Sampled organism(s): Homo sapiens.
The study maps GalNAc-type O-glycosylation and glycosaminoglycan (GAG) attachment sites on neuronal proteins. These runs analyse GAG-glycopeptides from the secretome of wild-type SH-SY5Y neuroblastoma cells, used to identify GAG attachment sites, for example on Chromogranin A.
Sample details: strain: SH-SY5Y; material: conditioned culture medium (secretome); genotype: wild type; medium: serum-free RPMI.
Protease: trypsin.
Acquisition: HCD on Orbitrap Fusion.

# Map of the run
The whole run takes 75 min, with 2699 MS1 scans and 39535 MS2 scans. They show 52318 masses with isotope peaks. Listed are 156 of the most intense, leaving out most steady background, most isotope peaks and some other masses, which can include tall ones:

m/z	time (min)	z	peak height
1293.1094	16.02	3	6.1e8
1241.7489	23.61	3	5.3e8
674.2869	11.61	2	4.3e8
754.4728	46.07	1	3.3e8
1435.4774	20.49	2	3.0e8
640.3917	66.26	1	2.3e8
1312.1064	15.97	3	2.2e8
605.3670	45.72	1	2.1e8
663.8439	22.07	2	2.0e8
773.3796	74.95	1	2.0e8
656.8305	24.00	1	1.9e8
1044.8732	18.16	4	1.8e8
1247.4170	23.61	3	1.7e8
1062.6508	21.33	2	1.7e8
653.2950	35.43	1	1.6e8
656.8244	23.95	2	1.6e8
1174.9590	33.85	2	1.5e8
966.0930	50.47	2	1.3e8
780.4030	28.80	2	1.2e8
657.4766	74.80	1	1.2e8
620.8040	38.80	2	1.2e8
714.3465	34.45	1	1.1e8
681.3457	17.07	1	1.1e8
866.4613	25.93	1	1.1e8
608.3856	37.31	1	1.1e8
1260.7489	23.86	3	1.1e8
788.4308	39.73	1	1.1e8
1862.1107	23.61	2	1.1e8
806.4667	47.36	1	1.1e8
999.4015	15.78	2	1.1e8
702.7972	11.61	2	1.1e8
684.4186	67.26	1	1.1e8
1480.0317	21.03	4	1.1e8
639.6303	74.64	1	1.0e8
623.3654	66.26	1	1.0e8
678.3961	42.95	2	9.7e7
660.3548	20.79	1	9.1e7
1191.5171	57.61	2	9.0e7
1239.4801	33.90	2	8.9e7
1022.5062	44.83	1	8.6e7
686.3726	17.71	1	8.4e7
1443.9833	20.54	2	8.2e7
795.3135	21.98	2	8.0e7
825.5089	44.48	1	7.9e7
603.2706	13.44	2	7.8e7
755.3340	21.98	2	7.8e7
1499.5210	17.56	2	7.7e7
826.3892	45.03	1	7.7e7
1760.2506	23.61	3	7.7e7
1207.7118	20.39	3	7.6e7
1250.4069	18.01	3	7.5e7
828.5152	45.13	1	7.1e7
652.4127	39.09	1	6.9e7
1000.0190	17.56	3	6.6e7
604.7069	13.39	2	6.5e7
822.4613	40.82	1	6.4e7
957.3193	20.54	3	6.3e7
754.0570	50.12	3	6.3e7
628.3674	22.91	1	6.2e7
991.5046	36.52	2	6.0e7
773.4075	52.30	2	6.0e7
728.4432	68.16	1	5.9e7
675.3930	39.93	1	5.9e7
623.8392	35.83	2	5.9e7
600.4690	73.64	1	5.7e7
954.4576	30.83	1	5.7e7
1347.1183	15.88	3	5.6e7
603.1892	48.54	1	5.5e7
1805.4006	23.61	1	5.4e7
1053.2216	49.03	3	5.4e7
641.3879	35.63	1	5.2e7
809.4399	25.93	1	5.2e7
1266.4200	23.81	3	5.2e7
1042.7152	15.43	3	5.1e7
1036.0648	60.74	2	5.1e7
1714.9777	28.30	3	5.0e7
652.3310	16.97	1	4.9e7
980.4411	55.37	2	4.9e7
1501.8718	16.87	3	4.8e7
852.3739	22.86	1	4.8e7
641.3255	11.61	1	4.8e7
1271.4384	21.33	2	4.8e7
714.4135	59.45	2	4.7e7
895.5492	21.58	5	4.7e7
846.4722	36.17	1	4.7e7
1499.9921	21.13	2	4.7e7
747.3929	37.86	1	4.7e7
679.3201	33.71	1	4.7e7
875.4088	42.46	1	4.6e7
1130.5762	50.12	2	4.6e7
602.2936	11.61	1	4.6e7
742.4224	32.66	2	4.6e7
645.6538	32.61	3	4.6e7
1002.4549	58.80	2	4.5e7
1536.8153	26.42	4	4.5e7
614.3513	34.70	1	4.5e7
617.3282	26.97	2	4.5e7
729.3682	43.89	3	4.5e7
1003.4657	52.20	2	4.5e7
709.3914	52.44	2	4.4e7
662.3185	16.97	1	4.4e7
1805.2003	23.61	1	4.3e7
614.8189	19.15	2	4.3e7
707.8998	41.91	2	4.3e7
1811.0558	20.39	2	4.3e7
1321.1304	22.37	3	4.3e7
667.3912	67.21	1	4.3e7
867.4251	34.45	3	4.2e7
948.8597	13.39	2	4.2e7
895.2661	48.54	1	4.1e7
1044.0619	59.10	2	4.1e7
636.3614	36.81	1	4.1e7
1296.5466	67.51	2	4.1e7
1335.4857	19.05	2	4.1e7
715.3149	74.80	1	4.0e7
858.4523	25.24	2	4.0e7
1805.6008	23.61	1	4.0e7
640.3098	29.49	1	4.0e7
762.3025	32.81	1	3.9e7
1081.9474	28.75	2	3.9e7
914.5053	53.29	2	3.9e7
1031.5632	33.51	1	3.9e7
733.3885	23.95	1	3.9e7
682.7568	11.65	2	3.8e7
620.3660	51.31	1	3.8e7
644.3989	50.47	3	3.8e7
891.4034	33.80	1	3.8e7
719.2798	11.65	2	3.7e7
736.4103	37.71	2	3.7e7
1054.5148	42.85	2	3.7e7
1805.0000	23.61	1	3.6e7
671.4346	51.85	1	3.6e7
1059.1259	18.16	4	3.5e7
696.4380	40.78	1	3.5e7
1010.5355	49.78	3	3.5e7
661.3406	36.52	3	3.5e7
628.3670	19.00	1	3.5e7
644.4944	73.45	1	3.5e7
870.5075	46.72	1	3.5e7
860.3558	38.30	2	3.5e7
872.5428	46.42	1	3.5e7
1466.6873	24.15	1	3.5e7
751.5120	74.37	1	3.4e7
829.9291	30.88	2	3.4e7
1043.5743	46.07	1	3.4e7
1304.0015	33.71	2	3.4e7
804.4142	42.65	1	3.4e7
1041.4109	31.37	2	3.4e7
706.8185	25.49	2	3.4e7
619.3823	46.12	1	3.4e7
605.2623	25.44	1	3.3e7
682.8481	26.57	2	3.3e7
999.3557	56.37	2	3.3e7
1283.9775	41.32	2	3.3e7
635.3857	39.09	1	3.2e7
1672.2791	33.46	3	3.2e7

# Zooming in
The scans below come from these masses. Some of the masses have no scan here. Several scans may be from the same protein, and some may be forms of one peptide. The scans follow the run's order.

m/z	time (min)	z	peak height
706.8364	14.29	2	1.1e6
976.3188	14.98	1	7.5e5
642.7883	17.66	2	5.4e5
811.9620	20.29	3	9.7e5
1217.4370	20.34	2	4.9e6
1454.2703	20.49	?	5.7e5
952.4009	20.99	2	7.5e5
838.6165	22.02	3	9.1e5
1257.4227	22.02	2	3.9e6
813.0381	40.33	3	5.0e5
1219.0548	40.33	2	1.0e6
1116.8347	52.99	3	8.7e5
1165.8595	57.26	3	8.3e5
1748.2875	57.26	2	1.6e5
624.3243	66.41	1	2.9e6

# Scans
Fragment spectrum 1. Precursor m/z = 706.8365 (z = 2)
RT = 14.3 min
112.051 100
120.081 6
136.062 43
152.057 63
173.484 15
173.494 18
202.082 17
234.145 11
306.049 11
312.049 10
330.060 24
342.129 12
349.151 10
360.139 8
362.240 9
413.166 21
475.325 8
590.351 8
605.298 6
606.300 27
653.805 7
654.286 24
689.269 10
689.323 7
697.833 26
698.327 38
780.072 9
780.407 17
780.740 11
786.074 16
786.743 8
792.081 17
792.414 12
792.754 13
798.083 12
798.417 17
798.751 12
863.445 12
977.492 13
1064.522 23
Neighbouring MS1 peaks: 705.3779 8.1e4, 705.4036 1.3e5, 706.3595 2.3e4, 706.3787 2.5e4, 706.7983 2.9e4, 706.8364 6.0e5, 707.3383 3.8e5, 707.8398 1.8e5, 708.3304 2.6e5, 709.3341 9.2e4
Proposed sequence: SNFSNSADDIKSK
How sure: very high
Labelled peaks: 698.327 is parent-NH3 2+ | 606.300 is y11 2+ | 697.833 is parent-H2O 2+ | 1064.522 is y10 | 202.082 is b2 | 977.492 is y9 | 863.445 is y8 | 234.145 is y2 | 349.151 is b3 | 362.240 is y3 | 475.325 is y4 | 590.351 is y5 | 120.081 is F immonium

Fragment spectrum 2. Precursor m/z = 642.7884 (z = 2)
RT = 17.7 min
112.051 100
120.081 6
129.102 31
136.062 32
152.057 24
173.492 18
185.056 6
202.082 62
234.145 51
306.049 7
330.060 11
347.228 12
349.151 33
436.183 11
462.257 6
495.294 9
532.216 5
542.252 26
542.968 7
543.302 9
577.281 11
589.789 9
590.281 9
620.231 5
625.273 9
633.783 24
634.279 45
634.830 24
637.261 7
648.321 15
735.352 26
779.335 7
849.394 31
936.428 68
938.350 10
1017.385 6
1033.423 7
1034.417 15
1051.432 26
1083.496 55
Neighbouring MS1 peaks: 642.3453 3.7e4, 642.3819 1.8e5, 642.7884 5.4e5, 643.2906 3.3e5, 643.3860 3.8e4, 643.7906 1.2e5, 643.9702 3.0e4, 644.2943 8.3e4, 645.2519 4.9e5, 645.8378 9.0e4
Compared with scan 1, the neutral mass is about 128.10 Da lighter. Recurring here: scan 1's b2 and b3. Shifted by that mass: scan 1's y3 to 234.145 (y2 here), y4 to 347.228 (y3 here), y5 to 462.257 (y4 here), y8 to 735.352 (y7 here), y9 to 849.394 (y8 here).
Proposed sequence: SNFSNSADDIKS
How sure: very high
Labelled peaks: 936.428 is y9 | 202.082 is b2 | 1083.496 is y10 | 234.145 is y2 | 634.279 is parent-NH3 2+ | 349.151 is b3 | 849.394 is y8 | 542.252 is y10 2+ | 735.352 is y7 | 1051.432 is b10 | 633.783 is parent-H2O 2+ | 648.321 is y6 | 347.228 is y3 | 577.281 is y5 | 436.183 is b4 | 938.350 is b9 | 637.261 is b6 | 1033.423 is b10-H2O | 462.257 is y4 | 185.056 is b2-NH3 | 120.081 is F immonium | 620.231 is b6-NH3 | 532.216 is b5-H2O

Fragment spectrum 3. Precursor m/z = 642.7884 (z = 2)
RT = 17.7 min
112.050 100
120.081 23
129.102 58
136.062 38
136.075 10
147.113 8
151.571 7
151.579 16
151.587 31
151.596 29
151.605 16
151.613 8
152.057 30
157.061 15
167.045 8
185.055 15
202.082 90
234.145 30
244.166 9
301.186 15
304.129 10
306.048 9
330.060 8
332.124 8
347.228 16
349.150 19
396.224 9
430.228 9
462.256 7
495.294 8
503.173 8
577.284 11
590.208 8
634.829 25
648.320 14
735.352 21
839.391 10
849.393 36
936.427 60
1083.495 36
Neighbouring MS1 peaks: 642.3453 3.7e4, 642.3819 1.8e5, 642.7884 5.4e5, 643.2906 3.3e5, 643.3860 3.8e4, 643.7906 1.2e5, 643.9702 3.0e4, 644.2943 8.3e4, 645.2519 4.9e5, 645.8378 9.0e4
The same precursor as scan 2 and at about the same time. The peaks in common include that scan's y3, y4, y5, y6, y7, y8, y9 and y10.
Proposed sequence: SNFSNSADDIKS
How sure: very high
Labelled peaks: 202.082 is b2 | 936.427 is y9 | 1083.495 is y10 | 849.393 is y8 | 234.145 is y2 | 120.081 is F immonium | 735.352 is y7 | 349.150 is b3 | 347.228 is y3 | 185.055 is b2-NH3 | 648.320 is y6 | 577.284 is y5 | 332.124 is b3-NH3 | 462.256 is y4

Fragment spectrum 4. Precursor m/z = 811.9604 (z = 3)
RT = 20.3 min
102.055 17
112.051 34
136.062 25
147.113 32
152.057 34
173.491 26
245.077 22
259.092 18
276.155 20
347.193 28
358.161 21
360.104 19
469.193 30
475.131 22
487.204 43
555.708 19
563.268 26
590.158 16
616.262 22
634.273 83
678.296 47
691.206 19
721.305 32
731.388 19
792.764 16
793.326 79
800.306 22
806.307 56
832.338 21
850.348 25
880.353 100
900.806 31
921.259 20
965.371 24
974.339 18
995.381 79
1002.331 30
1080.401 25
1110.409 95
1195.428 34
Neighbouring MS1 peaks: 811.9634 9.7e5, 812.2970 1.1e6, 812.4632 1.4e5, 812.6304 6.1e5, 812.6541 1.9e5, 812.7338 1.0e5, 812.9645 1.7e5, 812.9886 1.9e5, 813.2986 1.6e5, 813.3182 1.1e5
Proposed sequence: EVEEFSEDDDEDDSDDSEAEK
How sure: very high
Labelled peaks: 880.353 is y8 | 1110.409 is y10 | 634.273 is b5 | 793.326 is y7 | 995.381 is y9 | 678.296 is y6 | 487.204 is b4 | 1195.428 is b10 | 147.113 is y1 | 721.305 is b6 | 900.806 is y16 2+ | 469.193 is b4-H2O | 347.193 is y3 | 563.268 is y5 | 1080.401 is b9 | 850.348 is b7 | 965.371 is b8 | 245.077 is int ED | 475.131 is int EDDD | 616.262 is b5-H2O | 358.161 is b3 | 832.338 is b7-H2O | 276.155 is y2 | 360.104 is int EDD | 555.708 is y10 2+ | 259.092 is int EE | 974.339 is y17 2+ | 102.055 is a1 | 792.764 is y14 2+

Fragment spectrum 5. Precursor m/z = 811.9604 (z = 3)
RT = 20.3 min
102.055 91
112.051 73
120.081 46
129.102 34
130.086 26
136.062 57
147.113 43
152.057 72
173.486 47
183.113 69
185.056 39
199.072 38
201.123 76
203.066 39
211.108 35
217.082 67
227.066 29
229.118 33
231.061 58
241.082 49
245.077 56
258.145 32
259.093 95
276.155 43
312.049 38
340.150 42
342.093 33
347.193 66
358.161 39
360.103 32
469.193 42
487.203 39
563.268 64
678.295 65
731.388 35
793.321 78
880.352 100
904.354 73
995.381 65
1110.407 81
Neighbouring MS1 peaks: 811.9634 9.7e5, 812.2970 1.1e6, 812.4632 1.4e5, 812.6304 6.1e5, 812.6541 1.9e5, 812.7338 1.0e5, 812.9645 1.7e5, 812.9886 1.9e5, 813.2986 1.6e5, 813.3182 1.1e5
Same precursor as scan 4 and at about the same time. The peaks in common include scan 4's y2, y3, y5, y6, y7, y8, y9 and y10.
Proposed sequence: EVEEFSEDDDEDDSDDSEAEK
How sure: very high
Labelled peaks: 880.352 is y8 | 259.093 is int EE | 102.055 is a1 | 1110.407 is y10 | 793.321 is y7 | 201.123 is a2 | 217.082 is int SE | 347.193 is y3 | 678.295 is y6 | 995.381 is y9 | 563.268 is y5 | 231.061 is int DD | 245.077 is int ED | 241.082 is int EE-H2O | 120.081 is F immonium | 147.113 is y1 | 276.155 is y2 | 340.150 is b3-H2O | 469.193 is b4-H2O | 185.056 is int DS-H2O | 487.203 is b4 | 358.161 is b3 | 203.066 is int DS | 199.072 is int SE-H2O | 211.108 is b2-H2O | 129.102 is y1-H2O | 229.118 is b2 | 342.093 is int EDD-H2O | 258.145 is y2-H2O | 360.103 is int EDD | 227.066 is int ED-H2O | 130.086 is y1-NH3

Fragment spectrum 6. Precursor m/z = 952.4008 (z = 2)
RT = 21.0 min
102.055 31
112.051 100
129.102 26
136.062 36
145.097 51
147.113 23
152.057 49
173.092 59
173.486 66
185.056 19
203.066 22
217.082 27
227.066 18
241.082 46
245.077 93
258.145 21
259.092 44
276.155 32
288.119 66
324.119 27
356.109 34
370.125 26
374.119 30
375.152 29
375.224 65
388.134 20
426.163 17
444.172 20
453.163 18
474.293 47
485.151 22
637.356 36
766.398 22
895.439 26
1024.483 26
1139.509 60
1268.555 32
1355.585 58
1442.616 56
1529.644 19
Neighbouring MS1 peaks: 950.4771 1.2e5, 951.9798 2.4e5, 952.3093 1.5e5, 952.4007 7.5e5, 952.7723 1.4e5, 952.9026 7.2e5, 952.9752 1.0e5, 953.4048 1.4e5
Proposed sequence: TADSSSSEDEEEYVVEK
How sure: very high
Labelled peaks: 245.077 is int ED | 288.119 is b3 | 375.224 is y3 | 1139.509 is y9 | 173.092 is b2 | 1355.585 is y11 | 1442.616 is y12 | 145.097 is a2 | 474.293 is y4 | 241.082 is int EE-H2O | 259.092 is int EE | 637.356 is y5 | 356.109 is int EDE-H2O | 1268.555 is y10 | 276.155 is y2 | 102.055 is E immonium | 374.119 is int EDE | 375.152 is b4 | 217.082 is int SE | 129.102 is y1-H2O | 1024.483 is y8 | 370.125 is int EEE-H2O | 895.439 is y7 | 147.113 is y1 | 203.066 is int DS | 766.398 is y6 | 258.145 is y2-H2O | 444.172 is b5-H2O | 388.134 is int EEE | 1529.644 is y13 | 185.056 is int DS-H2O | 227.066 is int ED-H2O

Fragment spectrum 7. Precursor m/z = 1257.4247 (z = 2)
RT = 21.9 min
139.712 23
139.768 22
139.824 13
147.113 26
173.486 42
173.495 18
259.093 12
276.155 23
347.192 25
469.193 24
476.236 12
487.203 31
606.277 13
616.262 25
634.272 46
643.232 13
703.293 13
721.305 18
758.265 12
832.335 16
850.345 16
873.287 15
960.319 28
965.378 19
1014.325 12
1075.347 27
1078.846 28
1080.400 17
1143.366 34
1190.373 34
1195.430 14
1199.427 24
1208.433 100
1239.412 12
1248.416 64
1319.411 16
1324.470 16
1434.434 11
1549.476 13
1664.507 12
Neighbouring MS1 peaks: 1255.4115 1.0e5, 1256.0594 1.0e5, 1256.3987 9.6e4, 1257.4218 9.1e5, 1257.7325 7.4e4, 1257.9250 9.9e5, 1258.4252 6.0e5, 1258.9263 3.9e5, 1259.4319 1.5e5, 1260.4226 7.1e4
Relative to scan 4, this peptide measures about 79.98 Da heavier. Recurring here: that scan's b6, b7, b8, b9, b10, y1, y2 and y3. Shifted by that mass: scan 4's y5 to 643.232, y6 to 758.265, y7 to 873.287, y8 to 960.319, y9 to 1075.347.
Proposed sequence: EVEEFSEDDDEDDSDDS(+79.97)EAEK
How sure: very high
Labelled peaks: 1208.433 is parent-H3PO4 2+ | 1248.416 is parent-H2O 2+ | 634.272 is b5 | 1190.373 is y10 | 1143.366 is y19 2+ | 487.203 is b4 | 1078.846 is y18 2+ | 960.319 is y8 | 1075.347 is y9 | 147.113 is y1 | 347.192 is y3 | 616.262 is b5-H2O | 469.193 is b4-H2O | 276.155 is y2 | 965.378 is b8 | 721.305 is b6 | 1080.400 is b9 | 832.335 is b7-H2O | 850.345 is b7 | 1324.470 is b11 | 1319.411 is y11 | 873.287 is y7 | 1195.430 is b10 | 606.277 is a5 | 643.232 is y5 | 1549.476 is y13 | 703.293 is b6-H2O | 1664.507 is y14 | 1014.325 is y17 2+ | 476.236 is y4 | 758.265 is y6 | 259.093 is int EE | 1434.434 is y12

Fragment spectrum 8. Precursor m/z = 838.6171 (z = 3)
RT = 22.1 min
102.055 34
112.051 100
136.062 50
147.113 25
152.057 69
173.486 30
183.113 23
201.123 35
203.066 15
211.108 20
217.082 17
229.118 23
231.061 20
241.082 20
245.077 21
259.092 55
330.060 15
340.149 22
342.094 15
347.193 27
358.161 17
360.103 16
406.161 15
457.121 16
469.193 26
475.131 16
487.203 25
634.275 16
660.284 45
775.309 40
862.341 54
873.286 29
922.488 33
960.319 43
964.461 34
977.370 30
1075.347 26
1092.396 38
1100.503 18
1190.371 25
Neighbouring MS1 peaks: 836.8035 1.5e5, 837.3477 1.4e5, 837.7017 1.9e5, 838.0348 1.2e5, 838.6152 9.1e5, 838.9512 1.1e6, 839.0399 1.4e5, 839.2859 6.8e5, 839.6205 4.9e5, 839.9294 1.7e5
Same neutral mass as scan 7, at another charge and at about the same time. The peaks in common include that scan's b4, b5, y1, y3, y7, y8, y9 and y10.
Proposed sequence: EVEEFSEDDDEDDSDDS(+79.97)EAEK
How sure: high
Labelled peaks: 259.092 is int EE | 862.341 is y8-H3PO4 | 660.284 is y6-H3PO4 | 960.319 is y8 | 775.309 is y7-H3PO4 | 1092.396 is y10-H3PO4 | 201.123 is a2 | 102.055 is a1 | 977.370 is y9-H3PO4 | 873.286 is y7 | 347.193 is y3 | 1075.347 is y9 | 469.193 is b4-H2O | 487.203 is b4 | 147.113 is y1 | 1190.371 is y10 | 229.118 is b2 | 340.149 is b3-H2O | 245.077 is int ED | 231.061 is int DD | 241.082 is int EE-H2O | 211.108 is b2-H2O | 358.161 is b3 | 217.082 is int SE | 634.275 is b5 | 360.103 is int EDD | 475.131 is int EDDD | 342.094 is int EDD-H2O | 406.161 is int EEF | 203.066 is int DS

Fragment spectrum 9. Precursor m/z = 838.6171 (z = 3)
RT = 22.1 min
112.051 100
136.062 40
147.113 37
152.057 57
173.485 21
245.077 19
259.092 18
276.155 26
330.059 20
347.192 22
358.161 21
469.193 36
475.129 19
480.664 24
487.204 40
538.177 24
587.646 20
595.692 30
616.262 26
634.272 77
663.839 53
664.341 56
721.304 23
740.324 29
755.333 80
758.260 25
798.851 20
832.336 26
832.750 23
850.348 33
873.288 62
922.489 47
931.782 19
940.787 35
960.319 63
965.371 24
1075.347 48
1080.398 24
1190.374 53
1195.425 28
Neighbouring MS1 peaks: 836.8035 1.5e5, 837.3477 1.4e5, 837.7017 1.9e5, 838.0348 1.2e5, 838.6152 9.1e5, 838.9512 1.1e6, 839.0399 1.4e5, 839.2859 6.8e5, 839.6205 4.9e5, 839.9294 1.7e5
Same precursor as scan 8 and at about the same time. Recurring here: scan 8's b4, b5, y1, y3, y7, y8, y9 and y10.
Proposed sequence: EVEEFSEDDDEDDSDDS(+79.97)EAEK
How sure: high
Labelled peaks: 634.272 is b5 | 960.319 is y8 | 873.288 is y7 | 1190.374 is y10 | 1075.347 is y9 | 487.204 is b4 | 147.113 is y1 | 469.193 is b4-H2O | 940.787 is y16 2+ | 850.348 is b7 | 595.692 is y10 2+ | 1195.425 is b10 | 616.262 is b5-H2O | 832.336 is b7-H2O | 276.155 is y2 | 758.260 is y6 | 480.664 is y8 2+ | 965.371 is b8 | 538.177 is y9 2+ | 1080.398 is b9 | 832.750 is y14 2+ | 721.304 is b6 | 347.192 is y3 | 358.161 is b3 | 931.782 is y16-H2O 2+ | 245.077 is int ED | 475.129 is int EDDD | 259.092 is int EE

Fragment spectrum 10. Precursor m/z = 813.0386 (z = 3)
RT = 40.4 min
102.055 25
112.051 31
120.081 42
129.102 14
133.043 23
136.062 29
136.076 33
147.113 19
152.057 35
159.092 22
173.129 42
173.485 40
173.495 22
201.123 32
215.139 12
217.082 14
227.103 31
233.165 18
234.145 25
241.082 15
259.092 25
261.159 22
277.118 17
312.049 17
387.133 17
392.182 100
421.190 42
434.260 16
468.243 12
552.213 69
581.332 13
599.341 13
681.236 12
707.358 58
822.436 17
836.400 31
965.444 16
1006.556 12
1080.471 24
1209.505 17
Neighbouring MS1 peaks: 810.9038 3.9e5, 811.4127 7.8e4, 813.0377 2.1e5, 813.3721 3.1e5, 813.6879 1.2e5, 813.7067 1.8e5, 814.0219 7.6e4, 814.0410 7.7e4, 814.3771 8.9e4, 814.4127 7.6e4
Proposed sequence: SIVEGIIEEEEEDEEGSESISK
How sure: high
Labelled peaks: 707.358 is y7 | 173.129 is a2 | 201.123 is b2 | 836.400 is y8 | 234.145 is y2 | 102.055 is E immonium | 1080.471 is y10 | 147.113 is y1 | 1209.505 is y11 | 434.260 is y4 | 965.444 is y9 | 129.102 is y1-H2O | 599.341 is b6 | 581.332 is b6-H2O | 468.243 is b5-H2O

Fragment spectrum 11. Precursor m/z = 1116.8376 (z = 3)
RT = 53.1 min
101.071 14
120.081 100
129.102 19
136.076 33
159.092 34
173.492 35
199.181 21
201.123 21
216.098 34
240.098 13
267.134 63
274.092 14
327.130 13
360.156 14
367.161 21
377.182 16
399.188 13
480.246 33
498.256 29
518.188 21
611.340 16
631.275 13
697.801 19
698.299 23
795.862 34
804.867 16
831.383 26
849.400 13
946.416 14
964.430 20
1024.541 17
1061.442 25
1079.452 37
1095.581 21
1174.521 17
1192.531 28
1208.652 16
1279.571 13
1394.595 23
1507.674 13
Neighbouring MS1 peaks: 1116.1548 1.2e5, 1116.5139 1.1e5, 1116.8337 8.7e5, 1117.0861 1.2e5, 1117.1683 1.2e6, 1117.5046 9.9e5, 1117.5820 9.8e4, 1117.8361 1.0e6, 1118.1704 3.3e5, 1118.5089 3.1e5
Proposed sequence: EALKDEYDDLSDLTAAQQETLSDWESQFT
How sure: high
Labelled peaks: 120.081 is F immonium | 267.134 is y2 | 1079.452 is b9 | 216.098 is int SQ | 795.862 is b14-H2O 2+ | 159.092 is W immonium | 136.076 is Y immonium | 1192.531 is b10 | 831.383 is b7-H2O | 1061.442 is b9-H2O | 1394.595 is b12 | 698.299 is b12 2+ isotope | 201.123 is int LS | 518.188 is int SDWE | 964.430 is b8 | 697.801 is b12 2+ | 1174.521 is b10-H2O | 377.182 is y3-H2O | 804.867 is b14 2+ | 946.416 is b8-H2O | 101.071 is Q immonium | 849.400 is b7 | 1507.674 is b13 | 1279.571 is b11

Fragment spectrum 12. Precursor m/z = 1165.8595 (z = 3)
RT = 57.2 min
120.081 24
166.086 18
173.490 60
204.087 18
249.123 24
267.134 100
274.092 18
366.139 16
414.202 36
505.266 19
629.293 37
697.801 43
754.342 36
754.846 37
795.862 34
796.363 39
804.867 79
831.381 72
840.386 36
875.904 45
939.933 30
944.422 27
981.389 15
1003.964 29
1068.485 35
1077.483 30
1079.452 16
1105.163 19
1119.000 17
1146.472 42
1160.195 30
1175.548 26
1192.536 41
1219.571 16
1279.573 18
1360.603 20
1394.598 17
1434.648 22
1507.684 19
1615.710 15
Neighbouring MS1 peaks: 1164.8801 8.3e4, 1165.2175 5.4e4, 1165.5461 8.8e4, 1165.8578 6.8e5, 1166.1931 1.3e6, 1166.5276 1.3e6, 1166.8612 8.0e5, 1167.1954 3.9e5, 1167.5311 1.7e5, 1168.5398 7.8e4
Relative to scan 11, this peptide measures about 147.07 Da heavier. Shared peaks include that scan's b9, b10, b11, b12, b12 2+, b13 and b14 2+. Shifted by that mass: scan 11's y2 to 414.202 (y3 here).
Proposed sequence: EALKDEYDDLSDLTAAQQETLSDWESQFTF
How sure: very high
Labelled peaks: 267.134 is y2 | 804.867 is b14 2+ | 831.381 is b7-H2O | 875.904 is b16 2+ | 697.801 is b12 2+ | 1146.472 is y9 | 1192.536 is b10 | 796.363 is b14-H2O 2+ isotope | 754.846 is b13 2+ isotope | 629.293 is y5 | 754.342 is b13 2+ | 414.202 is y3 | 840.386 is b15 2+ | 1068.485 is b19 2+ | 795.862 is b14-H2O 2+ | 939.933 is b17 2+ | 1003.964 is b18 2+ | 944.422 is y7 | 1175.548 is b21 2+ | 249.123 is y2-H2O | 120.081 is F immonium | 1360.603 is y11 | 1507.684 is b13 | 166.086 is y1 | 1279.573 is b11 | 1119.000 is b20 2+ | 1394.598 is b12 | 1079.452 is b9

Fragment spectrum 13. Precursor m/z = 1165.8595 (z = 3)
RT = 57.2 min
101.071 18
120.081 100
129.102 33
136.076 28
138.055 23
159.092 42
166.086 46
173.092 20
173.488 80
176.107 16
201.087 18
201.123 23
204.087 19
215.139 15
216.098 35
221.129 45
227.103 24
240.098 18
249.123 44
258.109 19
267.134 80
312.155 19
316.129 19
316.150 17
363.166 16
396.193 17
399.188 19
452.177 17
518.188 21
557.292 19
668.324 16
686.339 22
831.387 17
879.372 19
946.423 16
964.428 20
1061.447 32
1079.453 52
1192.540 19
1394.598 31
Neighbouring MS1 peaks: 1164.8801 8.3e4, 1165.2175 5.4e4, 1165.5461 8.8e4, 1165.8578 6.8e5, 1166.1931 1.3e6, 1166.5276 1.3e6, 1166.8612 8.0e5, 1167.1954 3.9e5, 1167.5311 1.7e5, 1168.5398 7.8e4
Same precursor as scan 12 and at about the same time. Recurring here: that scan's b9, b10, b12, y1 and y2.
Proposed sequence: EALKDEYDDLSDLTAAQQETLSDWESQFTF
How sure: high
Labelled peaks: 120.081 is F immonium | 267.134 is y2 | 1079.453 is b9 | 166.086 is y1 | 249.123 is y2-H2O | 159.092 is W immonium | 216.098 is int SQ | 1061.447 is b9-H2O | 1394.598 is b12 | 136.076 is Y immonium | 201.123 is int LS | 686.339 is b6 | 518.188 is int SDWE | 964.428 is b8 | 173.092 is a2 | 258.109 is int QE | 1192.540 is b10 | 557.292 is b5 | 316.129 is int WE | 240.098 is int QE-H2O | 201.087 is b2 | 101.071 is Q immonium | 831.387 is b7-H2O | 316.150 is int DLS | 396.193 is y3-H2O | 946.423 is b8-H2O | 668.324 is b6-H2O | 363.166 is int SQF | 215.139 is int LT

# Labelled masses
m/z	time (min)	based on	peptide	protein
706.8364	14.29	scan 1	SNFSNSADDIKSK	CBX5
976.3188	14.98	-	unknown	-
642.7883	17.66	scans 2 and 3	SNFSNSADDIKS	CBX5
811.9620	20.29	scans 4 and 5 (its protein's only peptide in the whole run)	EVEEFSEDDDEDDSDDSEAEK	WBP11 (rests on one peptide)
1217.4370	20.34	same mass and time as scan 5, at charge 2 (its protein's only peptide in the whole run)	EVEEFSEDDDEDDSDDSEAEK	WBP11 (rests on one peptide)
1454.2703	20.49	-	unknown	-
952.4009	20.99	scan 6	TADSSSSEDEEEYVVEK	CBX5
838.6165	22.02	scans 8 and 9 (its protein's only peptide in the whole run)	EVEEFSEDDDEDDSDDS(+79.97)EAEK	WBP11 (rests on one peptide)
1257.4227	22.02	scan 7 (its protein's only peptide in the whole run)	EVEEFSEDDDEDDSDDS(+79.97)EAEK	WBP11 (rests on one peptide)
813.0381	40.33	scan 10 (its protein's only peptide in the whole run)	SIVEGIIEEEEEDEEGSESISK	PPME1 (rests on one peptide)
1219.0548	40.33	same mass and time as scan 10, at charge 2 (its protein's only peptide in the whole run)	SIVEGIIEEEEEDEEGSESISK	PPME1 (rests on one peptide)
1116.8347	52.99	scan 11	EALKDEYDDLSDLTAAQQETLSDWESQFT	PGRMC1
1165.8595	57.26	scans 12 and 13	EALKDEYDDLSDLTAAQQETLSDWESQFTF	PGRMC1
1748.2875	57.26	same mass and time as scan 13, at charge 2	EALKDEYDDLSDLTAAQQETLSDWESQFTF	PGRMC1
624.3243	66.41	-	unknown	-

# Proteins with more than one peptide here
- Scans 1, 2, 3 and 6: 3 peptides of Chromobox protein homolog 5 (CBX5, P45973). These scans cover residues 8-24 and 92-104 of its 191 residues.
- Scans 11, 12 and 13: 2 peptides of Membrane-associated progesterone receptor component 1 (PGRMC1, O00264). These scans cover residues 133-162 of its 195 residues.